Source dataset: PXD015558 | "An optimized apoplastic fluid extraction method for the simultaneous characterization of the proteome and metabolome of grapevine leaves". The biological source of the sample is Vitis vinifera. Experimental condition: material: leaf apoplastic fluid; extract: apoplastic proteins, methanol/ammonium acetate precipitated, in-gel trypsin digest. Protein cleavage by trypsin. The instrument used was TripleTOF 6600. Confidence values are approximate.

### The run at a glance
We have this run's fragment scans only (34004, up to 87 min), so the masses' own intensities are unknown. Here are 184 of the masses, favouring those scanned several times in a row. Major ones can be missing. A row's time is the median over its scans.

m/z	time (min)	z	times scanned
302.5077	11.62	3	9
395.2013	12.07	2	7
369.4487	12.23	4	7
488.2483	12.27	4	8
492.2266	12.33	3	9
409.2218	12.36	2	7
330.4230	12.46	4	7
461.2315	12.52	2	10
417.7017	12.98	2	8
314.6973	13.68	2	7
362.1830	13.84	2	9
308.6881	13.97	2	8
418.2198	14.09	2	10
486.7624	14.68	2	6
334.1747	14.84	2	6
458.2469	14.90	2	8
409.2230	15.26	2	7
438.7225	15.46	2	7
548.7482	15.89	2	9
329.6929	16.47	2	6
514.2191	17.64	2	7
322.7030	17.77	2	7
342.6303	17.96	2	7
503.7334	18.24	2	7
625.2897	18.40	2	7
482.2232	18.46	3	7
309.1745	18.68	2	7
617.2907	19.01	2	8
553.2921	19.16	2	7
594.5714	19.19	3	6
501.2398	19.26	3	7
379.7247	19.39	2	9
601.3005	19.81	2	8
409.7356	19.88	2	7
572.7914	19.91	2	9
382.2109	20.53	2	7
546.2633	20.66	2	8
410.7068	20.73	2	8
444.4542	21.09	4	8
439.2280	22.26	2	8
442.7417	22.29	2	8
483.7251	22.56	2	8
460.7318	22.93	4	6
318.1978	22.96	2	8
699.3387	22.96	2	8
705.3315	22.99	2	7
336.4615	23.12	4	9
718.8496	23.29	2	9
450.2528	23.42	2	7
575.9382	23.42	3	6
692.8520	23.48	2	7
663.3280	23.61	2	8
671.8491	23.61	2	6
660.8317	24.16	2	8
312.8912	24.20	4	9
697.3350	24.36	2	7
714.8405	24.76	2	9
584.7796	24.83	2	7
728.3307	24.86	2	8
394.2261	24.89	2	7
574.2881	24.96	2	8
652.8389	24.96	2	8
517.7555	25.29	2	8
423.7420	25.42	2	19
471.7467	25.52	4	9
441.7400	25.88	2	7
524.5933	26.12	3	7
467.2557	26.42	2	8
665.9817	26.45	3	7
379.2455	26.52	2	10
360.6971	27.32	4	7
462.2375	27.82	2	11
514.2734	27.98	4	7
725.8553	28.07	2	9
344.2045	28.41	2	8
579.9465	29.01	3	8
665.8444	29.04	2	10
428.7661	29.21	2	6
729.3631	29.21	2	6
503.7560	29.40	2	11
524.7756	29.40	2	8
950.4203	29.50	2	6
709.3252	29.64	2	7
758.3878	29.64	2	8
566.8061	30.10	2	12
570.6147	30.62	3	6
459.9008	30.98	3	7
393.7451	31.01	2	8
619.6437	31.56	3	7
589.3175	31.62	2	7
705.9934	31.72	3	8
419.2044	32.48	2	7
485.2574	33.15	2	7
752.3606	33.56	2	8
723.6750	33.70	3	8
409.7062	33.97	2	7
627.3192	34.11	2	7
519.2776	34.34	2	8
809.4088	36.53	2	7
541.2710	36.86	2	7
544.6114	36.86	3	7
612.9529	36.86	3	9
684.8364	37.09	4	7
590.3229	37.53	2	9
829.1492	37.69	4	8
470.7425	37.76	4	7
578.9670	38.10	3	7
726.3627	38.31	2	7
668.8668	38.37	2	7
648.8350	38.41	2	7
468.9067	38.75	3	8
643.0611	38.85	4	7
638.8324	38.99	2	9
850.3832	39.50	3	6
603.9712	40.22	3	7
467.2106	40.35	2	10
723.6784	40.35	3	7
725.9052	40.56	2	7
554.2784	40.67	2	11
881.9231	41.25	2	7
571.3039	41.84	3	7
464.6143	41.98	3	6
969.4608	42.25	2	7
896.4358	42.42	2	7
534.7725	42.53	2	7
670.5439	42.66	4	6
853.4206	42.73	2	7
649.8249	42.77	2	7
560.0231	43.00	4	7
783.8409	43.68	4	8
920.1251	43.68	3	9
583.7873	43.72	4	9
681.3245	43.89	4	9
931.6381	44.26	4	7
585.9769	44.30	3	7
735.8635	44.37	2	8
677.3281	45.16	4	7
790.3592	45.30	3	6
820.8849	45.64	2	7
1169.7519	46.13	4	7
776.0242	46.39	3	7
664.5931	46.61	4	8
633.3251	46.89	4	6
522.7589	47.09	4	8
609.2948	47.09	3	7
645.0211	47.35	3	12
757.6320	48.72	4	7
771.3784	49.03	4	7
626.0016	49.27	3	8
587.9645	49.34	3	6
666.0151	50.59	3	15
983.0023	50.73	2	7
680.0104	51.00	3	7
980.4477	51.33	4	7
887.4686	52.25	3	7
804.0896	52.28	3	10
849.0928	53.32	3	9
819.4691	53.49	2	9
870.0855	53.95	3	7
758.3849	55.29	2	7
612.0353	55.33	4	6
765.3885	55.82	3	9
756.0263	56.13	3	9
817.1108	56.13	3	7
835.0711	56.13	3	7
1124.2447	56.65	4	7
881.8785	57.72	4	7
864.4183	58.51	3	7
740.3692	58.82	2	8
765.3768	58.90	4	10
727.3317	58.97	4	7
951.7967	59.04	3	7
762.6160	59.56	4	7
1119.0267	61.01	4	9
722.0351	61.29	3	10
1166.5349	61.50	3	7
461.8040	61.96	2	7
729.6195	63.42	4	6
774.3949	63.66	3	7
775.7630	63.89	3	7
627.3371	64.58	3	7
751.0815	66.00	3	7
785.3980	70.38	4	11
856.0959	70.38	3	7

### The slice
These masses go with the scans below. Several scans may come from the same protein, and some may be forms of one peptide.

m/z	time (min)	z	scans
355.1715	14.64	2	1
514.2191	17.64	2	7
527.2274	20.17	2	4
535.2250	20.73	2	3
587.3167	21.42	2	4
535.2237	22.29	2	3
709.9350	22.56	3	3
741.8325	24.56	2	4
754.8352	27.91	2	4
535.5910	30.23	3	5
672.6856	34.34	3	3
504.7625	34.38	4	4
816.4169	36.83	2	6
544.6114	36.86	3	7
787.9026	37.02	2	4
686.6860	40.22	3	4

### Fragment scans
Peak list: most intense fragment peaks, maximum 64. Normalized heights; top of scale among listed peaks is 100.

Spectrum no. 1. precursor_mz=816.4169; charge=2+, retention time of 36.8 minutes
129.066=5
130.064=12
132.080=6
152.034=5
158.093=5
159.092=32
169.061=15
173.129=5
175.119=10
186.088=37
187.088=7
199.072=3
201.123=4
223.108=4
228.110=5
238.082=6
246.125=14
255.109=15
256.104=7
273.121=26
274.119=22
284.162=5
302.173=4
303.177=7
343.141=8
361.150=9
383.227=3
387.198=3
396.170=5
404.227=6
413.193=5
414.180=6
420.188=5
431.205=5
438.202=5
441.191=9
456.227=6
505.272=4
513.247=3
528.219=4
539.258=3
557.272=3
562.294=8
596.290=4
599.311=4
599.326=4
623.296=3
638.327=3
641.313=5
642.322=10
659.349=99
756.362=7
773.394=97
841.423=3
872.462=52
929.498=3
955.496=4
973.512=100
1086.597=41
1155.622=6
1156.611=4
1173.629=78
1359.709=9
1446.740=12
Matched peaks:
m/z 175.119: y1
m/z 303.177: y3
m/z 404.227: y4
m/z 505.272: y5
m/z 562.294: y6
m/z 659.349: y7
m/z 773.394: y8
m/z 387.198: y8^2
m/z 872.462: y9
m/z 1086.597: y11
m/z 1173.629: y12
m/z 1359.709: y13
m/z 1446.740: y14
m/z 186.088: b2
m/z 273.121: b3
m/z 642.322: y7-NH3
m/z 756.362: y8-NH3
m/z 1155.622: y12-H2O
m/z 1156.611: y12-NH3
m/z 169.061: b2-NH3
m/z 255.109: b3-H2O
m/z 441.191: b4-H2O
m/z 528.219: b5-H2O
m/z 641.313: b6-H2O
m/z 841.423: b8-H2O
m/z 158.093: a2
m/z 129.066: internal GA
m/z 173.129: internal SL-CO
m/z 201.123: internal SL
m/z 246.125: internal SW-CO
m/z 256.104: internal SW-H2O
m/z 274.119: internal SW
m/z 284.162: internal SLT-H2O
m/z 302.173: internal SLT
m/z 343.141: internal SWS-H2O
m/z 361.150: internal SWS
m/z 159.092: immonium W
m/z 187.088: b2+i
Candidates, best first:
1. GQSWSLTVNPGTTGAR (prob. 99%)

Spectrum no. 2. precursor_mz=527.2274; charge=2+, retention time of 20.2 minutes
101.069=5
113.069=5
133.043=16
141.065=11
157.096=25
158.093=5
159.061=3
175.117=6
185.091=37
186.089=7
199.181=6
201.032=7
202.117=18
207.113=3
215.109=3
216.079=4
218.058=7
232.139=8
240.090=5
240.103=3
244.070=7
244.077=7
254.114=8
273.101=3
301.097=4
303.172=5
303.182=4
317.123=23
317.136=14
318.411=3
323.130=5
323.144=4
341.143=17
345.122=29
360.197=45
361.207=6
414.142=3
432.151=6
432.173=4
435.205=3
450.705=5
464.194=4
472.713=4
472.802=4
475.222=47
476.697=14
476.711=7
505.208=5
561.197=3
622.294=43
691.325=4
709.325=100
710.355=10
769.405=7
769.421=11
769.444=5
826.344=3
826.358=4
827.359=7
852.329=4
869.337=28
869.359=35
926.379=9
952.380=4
Matched peaks:
m/z 175.117: y1
m/z 232.139: y2
m/z 303.182: y3
m/z 360.197: y4
m/z 475.222: y5
m/z 622.294: y6
m/z 709.325: y7
m/z 869.359: y8
m/z 926.379: y9
m/z 185.091: b2
m/z 345.122: b3
m/z 432.151: b4
m/z 158.093: y1-NH3
m/z 215.109: y2-NH3
m/z 691.325: y7-H2O
m/z 852.329: y8-NH3
m/z 414.142: b4-H2O
m/z 561.197: b5-H2O
m/z 157.096: a2
m/z 317.123: a3
m/z 186.089: internal GAG
m/z 218.058: internal GC(cam)
m/z 133.043: immonium C(cam)
m/z 361.207: y4+i
Candidates, best first:
1. (+26)-TGC(cam)SFDGAGR (prob. 85%)

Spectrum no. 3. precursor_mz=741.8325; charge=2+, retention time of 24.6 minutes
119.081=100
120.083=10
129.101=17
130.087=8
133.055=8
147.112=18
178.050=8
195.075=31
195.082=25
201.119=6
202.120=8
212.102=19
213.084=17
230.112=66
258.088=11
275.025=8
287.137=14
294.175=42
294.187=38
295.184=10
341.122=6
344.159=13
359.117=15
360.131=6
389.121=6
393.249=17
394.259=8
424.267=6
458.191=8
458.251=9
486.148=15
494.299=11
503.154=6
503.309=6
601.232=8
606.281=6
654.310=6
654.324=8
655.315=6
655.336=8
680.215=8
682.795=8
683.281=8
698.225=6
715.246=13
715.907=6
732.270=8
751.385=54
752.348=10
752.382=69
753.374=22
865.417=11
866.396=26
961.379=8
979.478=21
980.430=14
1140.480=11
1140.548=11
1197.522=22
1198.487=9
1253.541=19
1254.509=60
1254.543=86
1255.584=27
Matched peaks:
m/z 147.112: y1
m/z 294.187: y2
m/z 393.249: y3
m/z 494.299: y4
m/z 654.324: y5
m/z 751.385: y6
m/z 865.417: y7
m/z 979.478: y8
m/z 1253.541: y11
m/z 230.112: b2
m/z 287.137: b3
m/z 344.159: b4
m/z 732.270: b7
m/z 129.101: y1-H2O
m/z 130.087: y1-NH3
m/z 682.795: y12-NH3^2
m/z 212.102: b2-H2O
m/z 213.084: b2-NH3
m/z 715.246: b7-NH3
m/z 202.120: a2
m/z 389.121: internal C(cam)NN
m/z 120.083: immonium F
m/z 394.259: y3+i
Candidates, best first:
1. TQGGC(cam)NNPC(cam)TVFK (prob. 99%)

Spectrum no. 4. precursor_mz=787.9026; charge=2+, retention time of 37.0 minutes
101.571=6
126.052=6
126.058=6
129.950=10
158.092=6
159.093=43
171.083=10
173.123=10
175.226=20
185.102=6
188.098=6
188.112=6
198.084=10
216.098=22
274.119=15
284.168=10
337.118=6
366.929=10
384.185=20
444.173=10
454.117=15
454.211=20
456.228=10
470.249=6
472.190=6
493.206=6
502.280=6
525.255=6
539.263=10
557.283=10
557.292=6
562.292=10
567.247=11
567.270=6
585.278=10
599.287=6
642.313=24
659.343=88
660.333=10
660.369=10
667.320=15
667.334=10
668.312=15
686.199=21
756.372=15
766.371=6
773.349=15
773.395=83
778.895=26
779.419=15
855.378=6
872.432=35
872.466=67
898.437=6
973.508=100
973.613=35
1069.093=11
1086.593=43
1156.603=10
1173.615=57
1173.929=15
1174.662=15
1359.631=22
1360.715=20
Against scan 1, this peptide measures about 57.03 Da lighter. Recurring here: scan 1's y6, y7, y8, y9, y11 and y12. Moved by the same mass: that scan's b3 to 216.098 (b2 here).
Matched peaks:
m/z 562.292: y6
m/z 659.343: y7
m/z 773.395: y8
m/z 872.466: y9
m/z 973.508: y10
m/z 1086.593: y11
m/z 1173.615: y12
m/z 216.098: b2
m/z 158.092: y1-NH3
m/z 642.313: y7-NH3
m/z 756.372: y8-NH3
m/z 1156.603: y12-NH3
m/z 198.084: b2-H2O
m/z 472.190: b4-NH3
m/z 585.278: b5-NH3
m/z 898.437: b8-H2O
m/z 188.098: a2
m/z 778.895: prec-H2O^2
m/z 274.119: internal SW
m/z 159.093: immonium W
Candidates, best first:
1. QSWSLTVNPGTTGAR (prob. 99%)

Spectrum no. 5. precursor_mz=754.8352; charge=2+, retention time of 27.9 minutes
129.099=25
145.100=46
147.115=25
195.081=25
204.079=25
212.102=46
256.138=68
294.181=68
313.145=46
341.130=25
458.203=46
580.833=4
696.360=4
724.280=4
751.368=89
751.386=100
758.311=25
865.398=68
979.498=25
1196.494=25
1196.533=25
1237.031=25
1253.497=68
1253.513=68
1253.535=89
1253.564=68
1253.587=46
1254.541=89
Relative to scan 3, the neutral mass is about 26.01 Da heavier. Shared peaks include that scan's y1, y2, y6, y7, y8 and y11. Moved by the same mass: scan 3's b3 to 313.145.
Matched peaks:
m/z 147.115: y1
m/z 294.181: y2
m/z 751.386: y6
m/z 865.398: y7
m/z 979.498: y8
m/z 1196.533: y10
m/z 1253.535: y11
m/z 256.138: b2
m/z 313.145: b3
m/z 758.311: b7
m/z 212.102: internal NP
m/z 1254.541: y11+i
Candidates, best first:
1. (+26)-TQGGC(cam)NNPC(cam)TVFK (prob. 85%)

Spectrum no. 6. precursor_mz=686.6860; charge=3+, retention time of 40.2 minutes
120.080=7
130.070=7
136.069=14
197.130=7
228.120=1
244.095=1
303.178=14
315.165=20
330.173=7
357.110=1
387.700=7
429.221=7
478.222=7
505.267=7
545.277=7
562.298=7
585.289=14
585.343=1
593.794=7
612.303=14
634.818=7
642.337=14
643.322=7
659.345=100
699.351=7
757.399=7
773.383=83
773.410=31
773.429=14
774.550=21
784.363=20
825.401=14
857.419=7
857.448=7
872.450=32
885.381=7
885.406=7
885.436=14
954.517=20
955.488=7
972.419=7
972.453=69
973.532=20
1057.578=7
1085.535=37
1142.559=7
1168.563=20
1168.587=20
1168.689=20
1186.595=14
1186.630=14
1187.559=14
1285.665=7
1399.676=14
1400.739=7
Matched peaks:
m/z 303.178: y3
m/z 505.267: y5
m/z 562.298: y6
m/z 659.345: y7
m/z 330.173: y7^2
m/z 773.383: y8
m/z 872.450: y9
m/z 973.532: y10
m/z 612.303: b5
m/z 699.351: b6
m/z 885.436: b7
m/z 972.453: b8
m/z 1085.535: b9
m/z 1186.595: b10
m/z 593.794: b10^2
m/z 1285.665: b11
m/z 643.322: b11^2
m/z 1399.676: b12
m/z 545.277: y6-NH3
m/z 642.337: y7-NH3
m/z 955.488: y10-H2O
m/z 478.222: b8-NH3^2
m/z 1168.563: b10-H2O
m/z 585.289: b10-NH3^2
m/z 634.818: b11-NH3^2
m/z 857.419: a7
m/z 315.165: internal TVN
m/z 429.221: internal RGQS
Candidates, best first:
1. (ac)-LDRGQSWSLTVNPGTTGAR (prob. 40%)

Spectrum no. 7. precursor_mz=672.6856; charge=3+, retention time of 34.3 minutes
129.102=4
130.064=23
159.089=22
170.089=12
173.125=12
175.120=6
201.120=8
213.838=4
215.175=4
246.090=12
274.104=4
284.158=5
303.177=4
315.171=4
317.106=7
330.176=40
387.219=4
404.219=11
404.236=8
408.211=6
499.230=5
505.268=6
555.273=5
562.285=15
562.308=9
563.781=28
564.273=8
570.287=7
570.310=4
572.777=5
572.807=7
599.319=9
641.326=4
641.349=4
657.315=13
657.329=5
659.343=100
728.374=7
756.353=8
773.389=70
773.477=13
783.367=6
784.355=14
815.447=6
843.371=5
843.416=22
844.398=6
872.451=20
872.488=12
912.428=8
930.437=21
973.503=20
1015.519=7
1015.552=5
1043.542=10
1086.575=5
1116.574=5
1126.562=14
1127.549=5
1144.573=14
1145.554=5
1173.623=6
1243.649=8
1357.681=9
Against scan 1, this peptide measures about 384.22 Da heavier. Shared peaks include that scan's y4, y5, y6, y7, y8, y9, y11 and y12. Shifted by that mass: that scan's b2 to 570.310 (b5 here), b3 to 657.329 (b6 here).
Matched peaks:
m/z 175.120: y1
m/z 303.177: y3
m/z 404.219: y4
m/z 505.268: y5
m/z 562.285: y6
m/z 659.343: y7
m/z 330.176: y7^2
m/z 773.389: y8
m/z 872.451: y9
m/z 973.503: y10
m/z 1086.575: y11
m/z 1173.623: y12
m/z 570.310: b5
m/z 657.329: b6
m/z 843.416: b7
m/z 930.437: b8
m/z 1043.542: b9
m/z 1144.573: b10
m/z 572.777: b10^2
m/z 1243.649: b11
m/z 1357.681: b12
m/z 641.326: y7-H2O
m/z 756.353: y8-NH3
m/z 912.428: b8-H2O
m/z 1126.562: b10-H2O
m/z 1127.549: b10-NH3
m/z 563.781: b10-H2O^2
m/z 564.273: b10-NH3^2
m/z 201.120: a2
m/z 1015.519: a9
m/z 1116.574: a10
m/z 315.171: internal TVN
m/z 159.089: immonium W
Candidates, best first:
1. LDRGQSWSLTVNPGTTGAR (prob. 99%)

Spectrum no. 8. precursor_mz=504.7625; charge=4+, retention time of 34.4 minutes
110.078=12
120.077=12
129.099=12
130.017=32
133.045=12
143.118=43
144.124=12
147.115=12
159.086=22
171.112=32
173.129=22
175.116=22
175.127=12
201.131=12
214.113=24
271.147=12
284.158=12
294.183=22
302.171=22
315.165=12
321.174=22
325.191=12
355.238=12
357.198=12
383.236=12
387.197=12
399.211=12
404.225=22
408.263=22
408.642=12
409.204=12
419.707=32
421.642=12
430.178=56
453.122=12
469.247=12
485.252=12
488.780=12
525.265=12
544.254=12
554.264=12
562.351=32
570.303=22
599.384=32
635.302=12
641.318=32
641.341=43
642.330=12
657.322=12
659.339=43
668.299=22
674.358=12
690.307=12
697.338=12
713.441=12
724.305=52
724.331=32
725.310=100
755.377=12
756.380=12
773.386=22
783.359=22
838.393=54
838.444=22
Same neutral mass as scan 7, at another charge and at about the same time. Recurring here: that scan's b5, b6, y1, y4, y7 and y8.
Matched peaks:
m/z 175.116: y1
m/z 404.225: y4
m/z 659.339: y7
m/z 773.386: y8
m/z 387.197: y8^2
m/z 570.303: b5
m/z 657.322: b6
m/z 756.380: b14^2
m/z 641.341: y7-H2O
m/z 642.330: y7-NH3
m/z 321.174: y7-H2O^2
m/z 755.377: y8-H2O
Candidates, best first:
1. LDRGQSWSLTVNPGTTGAR (prob. 90%)

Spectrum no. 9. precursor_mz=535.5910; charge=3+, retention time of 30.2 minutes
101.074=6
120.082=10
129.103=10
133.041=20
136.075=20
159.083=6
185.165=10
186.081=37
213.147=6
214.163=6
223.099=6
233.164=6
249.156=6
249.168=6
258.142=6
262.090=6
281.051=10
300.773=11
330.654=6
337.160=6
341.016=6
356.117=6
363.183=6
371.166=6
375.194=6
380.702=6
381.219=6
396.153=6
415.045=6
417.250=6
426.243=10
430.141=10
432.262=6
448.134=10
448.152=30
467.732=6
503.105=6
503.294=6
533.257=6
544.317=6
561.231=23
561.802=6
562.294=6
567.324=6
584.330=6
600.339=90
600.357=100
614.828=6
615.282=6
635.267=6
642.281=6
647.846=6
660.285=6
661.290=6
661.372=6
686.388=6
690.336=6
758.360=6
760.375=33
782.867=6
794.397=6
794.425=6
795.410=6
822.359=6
Matched peaks:
m/z 503.294: y4
m/z 600.339: y5
m/z 760.375: y6
m/z 380.702: y6^2
m/z 262.090: b2
m/z 448.152: b4
m/z 561.231: b5
m/z 660.285: b6
m/z 430.141: b4-H2O
m/z 642.281: b6-H2O
m/z 133.041: a1
Candidates, best first:
1. C(cam)TADIVGQC(cam)PSQLR (prob. 99%)

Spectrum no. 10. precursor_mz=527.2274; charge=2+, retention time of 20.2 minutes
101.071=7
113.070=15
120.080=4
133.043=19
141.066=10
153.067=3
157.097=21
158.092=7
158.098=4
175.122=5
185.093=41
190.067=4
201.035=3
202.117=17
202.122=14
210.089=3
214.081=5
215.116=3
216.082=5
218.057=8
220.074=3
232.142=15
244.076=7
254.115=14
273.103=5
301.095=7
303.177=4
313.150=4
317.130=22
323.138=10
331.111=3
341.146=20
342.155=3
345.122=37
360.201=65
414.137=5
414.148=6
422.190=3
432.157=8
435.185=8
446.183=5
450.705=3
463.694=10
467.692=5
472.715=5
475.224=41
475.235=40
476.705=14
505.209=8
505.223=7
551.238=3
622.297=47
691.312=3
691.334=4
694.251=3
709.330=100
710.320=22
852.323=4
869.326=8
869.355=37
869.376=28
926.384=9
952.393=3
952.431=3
The same precursor as scan 2 and at about the same time. Shared peaks include scan 2's y2, y3, y4, y5, y6, y7, y8 and y9.
Matched peaks:
m/z 175.122: y1
m/z 232.142: y2
m/z 303.177: y3
m/z 360.201: y4
m/z 475.224: y5
m/z 622.297: y6
m/z 709.330: y7
m/z 869.355: y8
m/z 435.185: y8^2
m/z 926.384: y9
m/z 463.694: y9^2
m/z 185.093: b2
m/z 345.122: b3
m/z 432.157: b4
m/z 694.251: b6
m/z 158.092: y1-NH3
m/z 215.116: y2-NH3
m/z 691.312: y7-H2O
m/z 852.323: y8-NH3
m/z 414.148: b4-H2O
m/z 157.097: a2
m/z 317.130: a3
m/z 190.067: internal GC(cam)-CO
m/z 218.057: internal GC(cam)
m/z 120.080: immonium F
m/z 133.043: immonium C(cam)
m/z 158.098: a2+i
Candidates, best first:
1. (+26)-TGC(cam)SFDGAGR (prob. 80%)

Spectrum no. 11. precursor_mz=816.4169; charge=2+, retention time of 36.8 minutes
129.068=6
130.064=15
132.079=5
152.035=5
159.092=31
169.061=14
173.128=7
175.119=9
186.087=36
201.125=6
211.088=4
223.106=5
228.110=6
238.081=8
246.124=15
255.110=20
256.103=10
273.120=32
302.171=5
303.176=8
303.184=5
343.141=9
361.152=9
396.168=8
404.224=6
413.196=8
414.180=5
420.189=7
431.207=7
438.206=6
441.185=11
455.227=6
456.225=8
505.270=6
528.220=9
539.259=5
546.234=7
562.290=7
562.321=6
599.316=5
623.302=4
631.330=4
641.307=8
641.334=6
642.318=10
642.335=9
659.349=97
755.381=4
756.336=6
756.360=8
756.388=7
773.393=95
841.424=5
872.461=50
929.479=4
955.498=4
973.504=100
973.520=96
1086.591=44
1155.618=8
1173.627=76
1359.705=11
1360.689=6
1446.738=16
Same precursor as scan 1 and at about the same time. Shared peaks include that scan's y6, y7, y8, y9, y11, y12, y13 and y14.
Matched peaks:
m/z 175.119: y1
m/z 303.176: y3
m/z 404.224: y4
m/z 505.270: y5
m/z 562.290: y6
m/z 659.349: y7
m/z 773.393: y8
m/z 872.461: y9
m/z 1086.591: y11
m/z 1173.627: y12
m/z 1359.705: y13
m/z 1446.738: y14
m/z 186.087: b2
m/z 273.120: b3
m/z 546.234: b5
m/z 641.334: y7-H2O
m/z 642.318: y7-NH3
m/z 755.381: y8-H2O
m/z 756.360: y8-NH3
m/z 1155.618: y12-H2O
m/z 169.061: b2-NH3
m/z 255.110: b3-H2O
m/z 441.185: b4-H2O
m/z 528.220: b5-H2O
m/z 641.307: b6-H2O
m/z 841.424: b8-H2O
m/z 129.068: internal GA
m/z 173.128: internal SL-CO
m/z 201.125: internal SL
m/z 302.171: internal SLT
m/z 343.141: internal SWS-H2O
m/z 361.152: internal SWS
m/z 159.092: immonium W
m/z 1360.689: y13+i
Candidates, best first:
1. GQSWSLTVNPGTTGAR (prob. 99%)

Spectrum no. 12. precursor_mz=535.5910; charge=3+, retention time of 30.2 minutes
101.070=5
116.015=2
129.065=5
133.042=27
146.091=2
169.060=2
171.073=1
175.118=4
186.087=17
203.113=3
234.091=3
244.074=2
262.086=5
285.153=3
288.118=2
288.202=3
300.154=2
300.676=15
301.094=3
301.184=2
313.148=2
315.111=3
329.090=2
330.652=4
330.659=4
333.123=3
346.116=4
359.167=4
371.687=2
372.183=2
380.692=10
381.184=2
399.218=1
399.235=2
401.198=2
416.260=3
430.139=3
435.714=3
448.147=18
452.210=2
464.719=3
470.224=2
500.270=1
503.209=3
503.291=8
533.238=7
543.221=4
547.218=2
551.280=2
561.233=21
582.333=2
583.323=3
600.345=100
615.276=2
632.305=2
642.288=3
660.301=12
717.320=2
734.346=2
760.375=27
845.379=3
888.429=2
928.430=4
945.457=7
The same precursor as scan 9 and at about the same time. Shared peaks include that scan's b2, b4, b5, b6, y4, y5, y6 and y6^2.
Matched peaks:
m/z 175.118: y1
m/z 288.202: y2
m/z 416.260: y3
m/z 503.291: y4
m/z 600.345: y5
m/z 300.676: y5^2
m/z 760.375: y6
m/z 380.692: y6^2
m/z 888.429: y7
m/z 945.457: y8
m/z 262.086: b2
m/z 333.123: b3
m/z 448.147: b4
m/z 561.233: b5
m/z 660.301: b6
m/z 717.320: b7
m/z 845.379: b8
m/z 399.235: y3-NH3
m/z 582.333: y5-H2O
m/z 583.323: y5-NH3
m/z 371.687: y6-H2O^2
m/z 435.714: y7-H2O^2
m/z 928.430: y8-NH3
m/z 464.719: y8-NH3^2
m/z 244.074: b2-H2O
m/z 315.111: b3-H2O
m/z 430.139: b4-H2O
m/z 543.221: b5-H2O
m/z 642.288: b6-H2O
m/z 133.042: a1
m/z 234.091: a2
m/z 533.238: a5
m/z 632.305: a6
m/z 186.087: internal GQ
m/z 285.153: internal VGQ
m/z 288.118: internal TAD
m/z 300.154: internal ADI
m/z 313.148: internal PSQ
m/z 346.116: internal GQC(cam)
m/z 399.218: internal ADIV
m/z 401.198: internal TADI
m/z 101.070: immonium Q
Candidates, best first:
1. C(cam)TADIVGQC(cam)PSQLR (prob. 99%)

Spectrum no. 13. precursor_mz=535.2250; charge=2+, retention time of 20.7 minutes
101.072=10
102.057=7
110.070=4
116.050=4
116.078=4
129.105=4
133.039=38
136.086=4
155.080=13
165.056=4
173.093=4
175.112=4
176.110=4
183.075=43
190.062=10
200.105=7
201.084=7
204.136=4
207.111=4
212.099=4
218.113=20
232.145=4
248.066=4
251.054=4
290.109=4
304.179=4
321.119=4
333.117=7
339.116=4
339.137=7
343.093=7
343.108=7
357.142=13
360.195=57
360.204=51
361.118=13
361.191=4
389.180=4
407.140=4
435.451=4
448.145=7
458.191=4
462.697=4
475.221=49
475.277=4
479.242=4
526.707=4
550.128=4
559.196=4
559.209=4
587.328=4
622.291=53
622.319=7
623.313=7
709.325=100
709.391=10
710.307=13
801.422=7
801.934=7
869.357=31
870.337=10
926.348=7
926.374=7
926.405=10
Compared with scan 2, this peptide measures about 16.00 Da heavier. Recurring here: scan 2's y1, y2, y4, y5, y6, y7, y8 and y9. Shifted by that mass: scan 2's b2 to 201.084, b3 to 361.118, b4 to 448.145.
Matched peaks:
m/z 175.112: y1
m/z 232.145: y2
m/z 360.195: y4
m/z 475.221: y5
m/z 622.291: y6
m/z 709.325: y7
m/z 869.357: y8
m/z 926.374: y9
m/z 201.084: b2
m/z 361.118: b3
m/z 448.145: b4
m/z 458.191: y5-NH3
m/z 183.075: b2-H2O
m/z 343.108: b3-H2O
m/z 173.093: a2
m/z 333.117: a3
m/z 526.707: prec-NH3^2
m/z 248.066: internal C(cam)S
m/z 133.039: immonium C(cam)
Candidates, best first:
1. (ac)-TGC(cam)SFDGAGR (prob. 90%)

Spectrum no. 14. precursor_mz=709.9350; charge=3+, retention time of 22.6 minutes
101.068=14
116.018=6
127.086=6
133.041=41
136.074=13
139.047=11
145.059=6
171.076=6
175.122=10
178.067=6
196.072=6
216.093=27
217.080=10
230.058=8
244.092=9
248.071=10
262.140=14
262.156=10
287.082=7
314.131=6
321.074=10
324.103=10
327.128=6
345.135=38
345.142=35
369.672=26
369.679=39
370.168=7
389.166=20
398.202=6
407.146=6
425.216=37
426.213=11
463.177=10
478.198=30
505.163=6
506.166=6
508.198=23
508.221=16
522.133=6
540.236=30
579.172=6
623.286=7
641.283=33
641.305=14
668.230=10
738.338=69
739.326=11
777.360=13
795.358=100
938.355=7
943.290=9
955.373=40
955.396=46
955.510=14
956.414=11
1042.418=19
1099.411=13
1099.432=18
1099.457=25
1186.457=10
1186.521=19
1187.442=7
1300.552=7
Matched peaks:
m/z 175.122: y1
m/z 262.156: y2
m/z 425.216: y3
m/z 540.236: y4
m/z 641.283: y5
m/z 738.338: y6
m/z 369.672: y6^2
m/z 795.358: y7
m/z 955.396: y8
m/z 478.198: y8^2
m/z 1042.418: y9
m/z 1099.457: y10
m/z 1186.457: y11
m/z 217.080: b2
m/z 345.142: b3
m/z 508.198: b4
m/z 668.230: b5
m/z 623.286: y5-H2O
m/z 777.360: y7-H2O
m/z 389.166: y7-H2O^2
m/z 938.355: y8-NH3
m/z 327.128: b3-H2O
m/z 145.059: internal SG
m/z 216.093: internal DQ-CO
m/z 230.058: internal SC(cam)-H2O
m/z 244.092: internal DQ
m/z 248.071: internal SC(cam)
m/z 314.131: internal PTD
m/z 324.103: internal YC(cam)
m/z 522.133: internal C(cam)C(cam)NS
m/z 101.068: immonium Q
m/z 133.041: immonium C(cam)
m/z 136.074: immonium Y
m/z 370.168: y6^2+i
m/z 426.213: y3+i
m/z 956.414: y8+i
m/z 1187.442: y11+i
Candidates, best first:
1. TDQYC(cam)C(cam)NSGSC(cam)GPTDYSR (prob. 85%)

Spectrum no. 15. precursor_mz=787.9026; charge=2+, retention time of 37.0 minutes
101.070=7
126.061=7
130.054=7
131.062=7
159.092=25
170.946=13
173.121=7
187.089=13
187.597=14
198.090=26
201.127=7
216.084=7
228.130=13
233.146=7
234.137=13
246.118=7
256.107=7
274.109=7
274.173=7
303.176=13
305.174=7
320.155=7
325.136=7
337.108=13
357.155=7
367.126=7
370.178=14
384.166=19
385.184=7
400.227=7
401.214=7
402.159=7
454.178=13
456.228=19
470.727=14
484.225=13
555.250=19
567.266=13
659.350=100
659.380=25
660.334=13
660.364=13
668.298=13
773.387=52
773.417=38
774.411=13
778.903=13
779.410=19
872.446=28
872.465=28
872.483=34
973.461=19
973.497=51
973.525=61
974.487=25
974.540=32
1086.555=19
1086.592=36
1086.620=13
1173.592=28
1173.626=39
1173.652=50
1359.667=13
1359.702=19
Same precursor as scan 4 and at about the same time. Recurring here: that scan's y7, y8, y9, y10, y11 and y12.
Matched peaks:
m/z 303.176: y3
m/z 659.350: y7
m/z 773.387: y8
m/z 872.465: y9
m/z 973.497: y10
m/z 1086.592: y11
m/z 1173.626: y12
m/z 1359.702: y13
m/z 198.090: b2-H2O
m/z 384.166: b3-H2O
m/z 101.070: a1
m/z 778.903: prec-H2O^2
m/z 370.178: internal NPGT
m/z 159.092: immonium W
m/z 660.364: y7+i
m/z 779.410: prec-H2O^2+i
m/z 974.487: y10+i
Candidates, best first:
1. QSWSLTVNPGTTGAR (prob. 99%)

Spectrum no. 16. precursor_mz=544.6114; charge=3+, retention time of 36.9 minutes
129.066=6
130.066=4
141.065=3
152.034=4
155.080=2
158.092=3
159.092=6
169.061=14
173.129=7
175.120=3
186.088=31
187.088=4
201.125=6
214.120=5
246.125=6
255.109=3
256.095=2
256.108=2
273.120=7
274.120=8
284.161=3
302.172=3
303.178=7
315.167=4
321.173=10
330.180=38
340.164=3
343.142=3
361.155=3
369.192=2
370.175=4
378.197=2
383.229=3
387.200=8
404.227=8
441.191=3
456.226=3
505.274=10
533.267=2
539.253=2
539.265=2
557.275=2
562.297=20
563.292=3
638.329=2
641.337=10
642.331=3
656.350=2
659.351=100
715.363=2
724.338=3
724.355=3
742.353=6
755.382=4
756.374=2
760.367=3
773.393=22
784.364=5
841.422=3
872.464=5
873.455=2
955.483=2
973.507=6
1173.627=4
Same neutral mass as scan 1, at another charge and at about the same time. Recurring here: scan 1's y4, y5, y6, y7, y8, y8^2, y9 and y12.
Matched peaks:
m/z 175.120: y1
m/z 303.178: y3
m/z 404.227: y4
m/z 505.274: y5
m/z 562.297: y6
m/z 659.351: y7
m/z 330.180: y7^2
m/z 773.393: y8
m/z 387.200: y8^2
m/z 872.464: y9
m/z 1173.627: y12
m/z 186.088: b2
m/z 273.120: b3
m/z 760.367: b7
m/z 641.337: y7-H2O
m/z 321.173: y7-H2O^2
m/z 755.382: y8-H2O
m/z 756.374: y8-NH3
m/z 378.197: y8-H2O^2
m/z 715.363: y14-NH3^2
m/z 169.061: b2-NH3
m/z 255.109: b3-H2O
m/z 256.095: b3-NH3
m/z 441.191: b4-H2O
m/z 742.353: b7-H2O
m/z 841.422: b8-H2O
m/z 158.092: a2
m/z 129.066: internal GA
m/z 155.080: internal PG
m/z 173.129: internal SL-CO
m/z 201.125: internal SL
m/z 214.120: internal VN
m/z 246.125: internal SW-CO
m/z 256.108: internal SW-H2O
m/z 274.120: internal SW
m/z 284.161: internal SLT-H2O
m/z 302.172: internal SLT
m/z 315.167: internal TVN
m/z 343.142: internal SWS-H2O
m/z 361.155: internal SWS
m/z 370.175: internal NPGT
m/z 159.092: immonium W
m/z 187.088: b2+i
m/z 563.292: y6+i
m/z 642.331: y7-H2O+i
m/z 873.455: y9+i
Candidates, best first:
1. GQSWSLTVNPGTTGAR (prob. 99%)

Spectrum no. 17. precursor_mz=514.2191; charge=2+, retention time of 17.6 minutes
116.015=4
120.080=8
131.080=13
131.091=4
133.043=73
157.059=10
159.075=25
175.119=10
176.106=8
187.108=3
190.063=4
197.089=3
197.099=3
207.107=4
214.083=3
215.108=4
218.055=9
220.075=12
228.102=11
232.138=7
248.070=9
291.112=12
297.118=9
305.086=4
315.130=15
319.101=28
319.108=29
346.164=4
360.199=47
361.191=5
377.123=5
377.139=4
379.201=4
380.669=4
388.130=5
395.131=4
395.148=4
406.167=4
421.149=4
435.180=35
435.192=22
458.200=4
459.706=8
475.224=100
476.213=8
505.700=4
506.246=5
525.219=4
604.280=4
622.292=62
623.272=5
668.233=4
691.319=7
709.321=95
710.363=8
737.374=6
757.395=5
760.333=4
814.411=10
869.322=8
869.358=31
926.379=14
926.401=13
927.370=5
Relative to scan 2, the neutral mass is about 26.02 Da lighter. Shared peaks include scan 2's y1, y2, y4, y5, y6, y7, y8 and y9. Moved by the same mass: scan 2's b2 to 159.075, b3 to 319.108.
Matched peaks:
m/z 175.119: y1
m/z 232.138: y2
m/z 360.199: y4
m/z 475.224: y5
m/z 622.292: y6
m/z 709.321: y7
m/z 869.358: y8
m/z 435.180: y8^2
m/z 926.379: y9
m/z 159.075: b2
m/z 319.108: b3
m/z 668.233: b6
m/z 215.108: y2-NH3
m/z 458.200: y5-NH3
m/z 604.280: y6-H2O
m/z 691.319: y7-H2O
m/z 346.164: y7-H2O^2
m/z 388.130: b4-H2O
m/z 131.080: a2
m/z 291.112: a3
m/z 505.700: prec-NH3^2
m/z 190.063: internal GC(cam)-CO
m/z 218.055: internal GC(cam)
m/z 220.075: internal C(cam)S-CO
m/z 248.070: internal C(cam)S
m/z 305.086: internal GC(cam)S
m/z 377.123: internal C(cam)SF-H2O
m/z 395.131: internal C(cam)SF
m/z 120.080: immonium F
m/z 133.043: immonium C(cam)
m/z 927.370: y9+i
Candidates, best first:
1. TGC(cam)SFDGAGR (prob. 99%)

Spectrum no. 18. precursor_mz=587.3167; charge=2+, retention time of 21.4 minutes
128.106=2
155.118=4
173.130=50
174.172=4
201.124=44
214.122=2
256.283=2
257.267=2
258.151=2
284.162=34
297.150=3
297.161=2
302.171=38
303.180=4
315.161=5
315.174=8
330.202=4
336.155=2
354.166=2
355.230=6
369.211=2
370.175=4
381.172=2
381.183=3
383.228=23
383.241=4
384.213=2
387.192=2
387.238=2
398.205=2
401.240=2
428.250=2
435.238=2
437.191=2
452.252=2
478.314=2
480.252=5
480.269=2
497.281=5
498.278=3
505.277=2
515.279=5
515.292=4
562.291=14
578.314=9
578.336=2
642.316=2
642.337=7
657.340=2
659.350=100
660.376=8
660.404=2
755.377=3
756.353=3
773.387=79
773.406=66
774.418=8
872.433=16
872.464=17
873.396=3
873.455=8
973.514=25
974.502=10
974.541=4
Against scan 4, this peptide measures about 401.17 Da lighter. Recurring here: that scan's y6, y7, y8, y9 and y10.
Matched peaks:
m/z 303.180: y3
m/z 505.277: y5
m/z 562.291: y6
m/z 659.350: y7
m/z 773.387: y8
m/z 387.192: y8^2
m/z 872.464: y9
m/z 973.514: y10
m/z 201.124: b2
m/z 302.171: b3
m/z 401.240: b4
m/z 515.279: b5
m/z 642.316: y7-NH3
m/z 755.377: y8-H2O
m/z 756.353: y8-NH3
m/z 284.162: b3-H2O
m/z 383.228: b4-H2O
m/z 497.281: b5-H2O
m/z 173.130: a2
m/z 578.314: prec-H2O^2
m/z 214.122: internal VN
m/z 297.161: internal TVN-H2O
m/z 315.161: internal TVN
m/z 370.175: internal NPGT
m/z 428.250: internal LTVN
m/z 498.278: b5-H2O+i
m/z 873.455: y9+i
m/z 974.502: y10+i
Candidates, best first:
1. SLTVNPGTTGAR (prob. 99%)

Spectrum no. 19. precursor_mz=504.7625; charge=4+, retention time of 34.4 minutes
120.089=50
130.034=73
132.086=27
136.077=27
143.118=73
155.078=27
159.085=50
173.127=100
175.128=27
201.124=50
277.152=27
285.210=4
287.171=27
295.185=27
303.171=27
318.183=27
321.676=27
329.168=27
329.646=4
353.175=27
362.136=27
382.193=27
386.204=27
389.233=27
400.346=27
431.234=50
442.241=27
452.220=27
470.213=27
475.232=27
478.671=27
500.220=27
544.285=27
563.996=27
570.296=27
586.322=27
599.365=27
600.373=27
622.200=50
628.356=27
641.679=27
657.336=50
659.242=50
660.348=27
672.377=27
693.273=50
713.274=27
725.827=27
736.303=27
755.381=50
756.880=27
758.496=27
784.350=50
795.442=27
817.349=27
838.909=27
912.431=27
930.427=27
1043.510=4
Same neutral mass as scan 7, in a different charge state and at about the same time. The peaks in common include scan 7's b5, b6, b8 and y3.
Matched peaks:
m/z 303.171: y3
m/z 442.241: b4
m/z 570.296: b5
m/z 657.336: b6
m/z 329.168: b6^2
m/z 930.427: b8
m/z 1043.510: b9
m/z 386.204: y4-H2O
m/z 544.285: y6-H2O
m/z 321.676: y7-NH3^2
m/z 755.381: y8-H2O
m/z 912.431: b8-H2O
m/z 201.124: a2
Candidates, best first:
1. LDRGQSWSLTVNPGTTGAR (prob. 90%)

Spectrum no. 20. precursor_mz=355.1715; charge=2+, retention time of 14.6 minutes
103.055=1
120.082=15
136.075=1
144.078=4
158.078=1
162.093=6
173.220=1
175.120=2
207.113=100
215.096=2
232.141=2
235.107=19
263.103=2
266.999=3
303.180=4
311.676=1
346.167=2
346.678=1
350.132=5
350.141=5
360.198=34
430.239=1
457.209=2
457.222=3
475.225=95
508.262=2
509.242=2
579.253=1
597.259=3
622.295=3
Compared with scan 17, the neutral mass is about 318.10 Da lighter. The peaks in common include scan 17's y1, y2, y4, y5 and y6. Moved by the same mass: that scan's b6 to 350.132 (b3 here).
Matched peaks:
m/z 175.120: y1
m/z 232.141: y2
m/z 303.180: y3
m/z 360.198: y4
m/z 475.225: y5
m/z 622.295: y6
m/z 235.107: b2
m/z 350.132: b3
m/z 457.209: y5-H2O
m/z 207.113: a2
m/z 346.167: prec-H2O^2
m/z 263.103: internal FD
m/z 120.082: immonium F
Candidates, best first:
1. SFDGAGR (prob. 90%)

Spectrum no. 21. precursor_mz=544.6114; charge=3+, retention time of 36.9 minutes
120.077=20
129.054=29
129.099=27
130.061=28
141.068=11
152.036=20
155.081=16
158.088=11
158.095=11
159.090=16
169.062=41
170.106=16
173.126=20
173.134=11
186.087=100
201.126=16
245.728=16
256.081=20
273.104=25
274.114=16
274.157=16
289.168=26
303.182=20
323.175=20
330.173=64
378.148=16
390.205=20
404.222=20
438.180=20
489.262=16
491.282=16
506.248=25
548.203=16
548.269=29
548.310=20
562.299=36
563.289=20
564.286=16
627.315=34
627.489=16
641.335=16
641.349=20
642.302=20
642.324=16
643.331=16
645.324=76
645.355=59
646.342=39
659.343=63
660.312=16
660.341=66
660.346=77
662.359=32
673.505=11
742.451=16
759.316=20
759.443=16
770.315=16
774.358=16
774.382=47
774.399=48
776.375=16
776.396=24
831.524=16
Same precursor as scan 16 and at about the same time. Shared peaks include scan 16's b2, y3, y4, y6, y7 and y7^2.
Matched peaks:
m/z 303.182: y3
m/z 404.222: y4
m/z 562.299: y6
m/z 659.343: y7
m/z 330.173: y7^2
m/z 186.087: b2
m/z 641.335: y7-H2O
m/z 642.324: y7-NH3
m/z 169.062: b2-NH3
m/z 642.302: b6-NH3
m/z 158.095: a2
m/z 159.090: immonium W
Candidates, best first:
1. GQSWSLTVNPGTTGAR (prob. 90%)

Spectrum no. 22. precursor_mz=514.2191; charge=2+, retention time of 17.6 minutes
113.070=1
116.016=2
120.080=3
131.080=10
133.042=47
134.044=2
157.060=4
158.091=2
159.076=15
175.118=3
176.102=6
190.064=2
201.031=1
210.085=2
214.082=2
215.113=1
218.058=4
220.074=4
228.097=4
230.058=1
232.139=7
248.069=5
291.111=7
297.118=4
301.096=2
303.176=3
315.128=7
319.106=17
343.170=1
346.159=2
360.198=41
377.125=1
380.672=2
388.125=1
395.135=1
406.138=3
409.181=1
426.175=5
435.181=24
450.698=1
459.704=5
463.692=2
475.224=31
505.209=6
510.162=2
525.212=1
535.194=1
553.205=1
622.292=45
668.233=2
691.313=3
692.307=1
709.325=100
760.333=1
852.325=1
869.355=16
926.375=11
Same precursor as scan 17 and at about the same time. Recurring here: scan 17's y2, y4, y5, y6, y7, y8, y8^2 and y9.
Matched peaks:
m/z 175.118: y1
m/z 232.139: y2
m/z 303.176: y3
m/z 360.198: y4
m/z 475.224: y5
m/z 622.292: y6
m/z 709.325: y7
m/z 869.355: y8
m/z 435.181: y8^2
m/z 926.375: y9
m/z 463.692: y9^2
m/z 159.076: b2
m/z 319.106: b3
m/z 406.138: b4
m/z 553.205: b5
m/z 668.233: b6
m/z 158.091: y1-NH3
m/z 215.113: y2-NH3
m/z 343.170: y4-NH3
m/z 691.313: y7-H2O
m/z 346.159: y7-H2O^2
m/z 852.325: y8-NH3
m/z 426.175: y8-H2O^2
m/z 301.096: b3-H2O
m/z 388.125: b4-H2O
m/z 535.194: b5-H2O
m/z 131.080: a2
m/z 291.111: a3
m/z 525.212: a5
m/z 505.209: prec-H2O^2
m/z 190.064: internal GC(cam)-CO
m/z 218.058: internal GC(cam)
m/z 220.074: internal C(cam)S-CO
m/z 230.058: internal C(cam)S-H2O
m/z 248.069: internal C(cam)S
m/z 377.125: internal C(cam)SF-H2O
m/z 395.135: internal C(cam)SF
m/z 510.162: internal C(cam)SFD
m/z 120.080: immonium F
m/z 133.042: immonium C(cam)
m/z 134.044: immonium C(cam)+i
m/z 692.307: y7-H2O+i
Candidates, best first:
1. TGC(cam)SFDGAGR (prob. 99%)

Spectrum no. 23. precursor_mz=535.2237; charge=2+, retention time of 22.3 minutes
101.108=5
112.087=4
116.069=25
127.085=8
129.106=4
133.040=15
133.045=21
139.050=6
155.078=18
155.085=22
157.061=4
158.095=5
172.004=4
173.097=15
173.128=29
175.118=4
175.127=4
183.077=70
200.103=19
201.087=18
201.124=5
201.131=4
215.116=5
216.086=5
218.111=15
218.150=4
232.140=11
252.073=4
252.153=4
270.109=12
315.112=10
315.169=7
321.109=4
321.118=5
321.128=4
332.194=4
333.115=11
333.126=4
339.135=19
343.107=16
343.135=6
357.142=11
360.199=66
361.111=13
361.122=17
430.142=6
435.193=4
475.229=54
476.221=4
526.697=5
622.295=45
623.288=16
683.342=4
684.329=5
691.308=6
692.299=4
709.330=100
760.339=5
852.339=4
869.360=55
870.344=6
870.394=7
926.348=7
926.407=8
Same precursor as scan 13, but 2 min later. Shared peaks include scan 13's b2, b3, y2, y4, y5, y6, y7 and y8.
Matched peaks:
m/z 175.118: y1
m/z 232.140: y2
m/z 360.199: y4
m/z 475.229: y5
m/z 622.295: y6
m/z 709.330: y7
m/z 869.360: y8
m/z 435.193: y8^2
m/z 201.087: b2
m/z 361.122: b3
m/z 158.095: y1-NH3
m/z 215.116: y2-NH3
m/z 691.308: y7-H2O
m/z 692.299: y7-NH3
m/z 852.339: y8-NH3
m/z 183.077: b2-H2O
m/z 343.107: b3-H2O
m/z 430.142: b4-H2O
m/z 116.069: a1
m/z 173.097: a2
m/z 333.126: a3
m/z 526.697: prec-NH3^2
m/z 112.087: immonium R-NH3
m/z 133.045: immonium C(cam)
m/z 623.288: y6+i
Candidates, best first:
1. (ac)-TGC(cam)SFDGAGR (prob. 85%)

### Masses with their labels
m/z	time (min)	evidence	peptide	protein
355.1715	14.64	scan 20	SFDGAGR	Thaumatin-like protein (A0ABY9BIY9)
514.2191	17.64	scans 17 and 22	TGC(cam)SFDGAGR	Thaumatin-like protein (A0ABY9BIY9)
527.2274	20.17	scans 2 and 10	(+26)-TGC(cam)SFDGAGR	Thaumatin-like protein (A0ABY9BIY9)
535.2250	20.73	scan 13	(ac)-TGC(cam)SFDGAGR	Thaumatin-like protein (A0ABY9BIY9)
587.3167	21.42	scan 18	SLTVNPGTTGAR	Thaumatin-like protein (A0ABY9BIY9)
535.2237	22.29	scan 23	(ac)-TGC(cam)SFDGAGR	Thaumatin-like protein (A0ABY9BIY9)
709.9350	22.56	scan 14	TDQYC(cam)C(cam)NSGSC(cam)GPTDYSR	-
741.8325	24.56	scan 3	TQGGC(cam)NNPC(cam)TVFK	Thaumatin-like protein (A0ABY9BIY9)
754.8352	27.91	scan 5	(+26)-TQGGC(cam)NNPC(cam)TVFK	Thaumatin-like protein (A0ABY9BIY9)
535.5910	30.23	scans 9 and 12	C(cam)TADIVGQC(cam)PSQLR	Thaumatin-like protein (A0ABY9BIY9)
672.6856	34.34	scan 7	LDRGQSWSLTVNPGTTGAR	Thaumatin-like protein (A0ABY9BIY9)
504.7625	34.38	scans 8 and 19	LDRGQSWSLTVNPGTTGAR	Thaumatin-like protein (A0ABY9BIY9)
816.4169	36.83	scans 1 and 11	GQSWSLTVNPGTTGAR	Thaumatin-like protein (A0ABY9BIY9)
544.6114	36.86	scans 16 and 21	GQSWSLTVNPGTTGAR	Thaumatin-like protein (A0ABY9BIY9)
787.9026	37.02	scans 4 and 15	QSWSLTVNPGTTGAR	Thaumatin-like protein (A0ABY9BIY9)
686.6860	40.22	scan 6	(ac)-LDRGQSWSLTVNPGTTGAR (only a guess)	Thaumatin-like protein (A0ABY9BIY9), if the peptide is right

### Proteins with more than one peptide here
- Scans 1, 2, 3, 4, 5, 7, 8, 9, 11, 12, 13, 15, 16, 17, 18, 19, 20, 21, 22 and 23: 8 peptides of Thaumatin-like protein (VitviT2T_002050, A0ABY9BIY9). These scans cover residues 49-67, 72-81 and 146-172 of its 225 residues. Scans 6 and 10 may belong here too.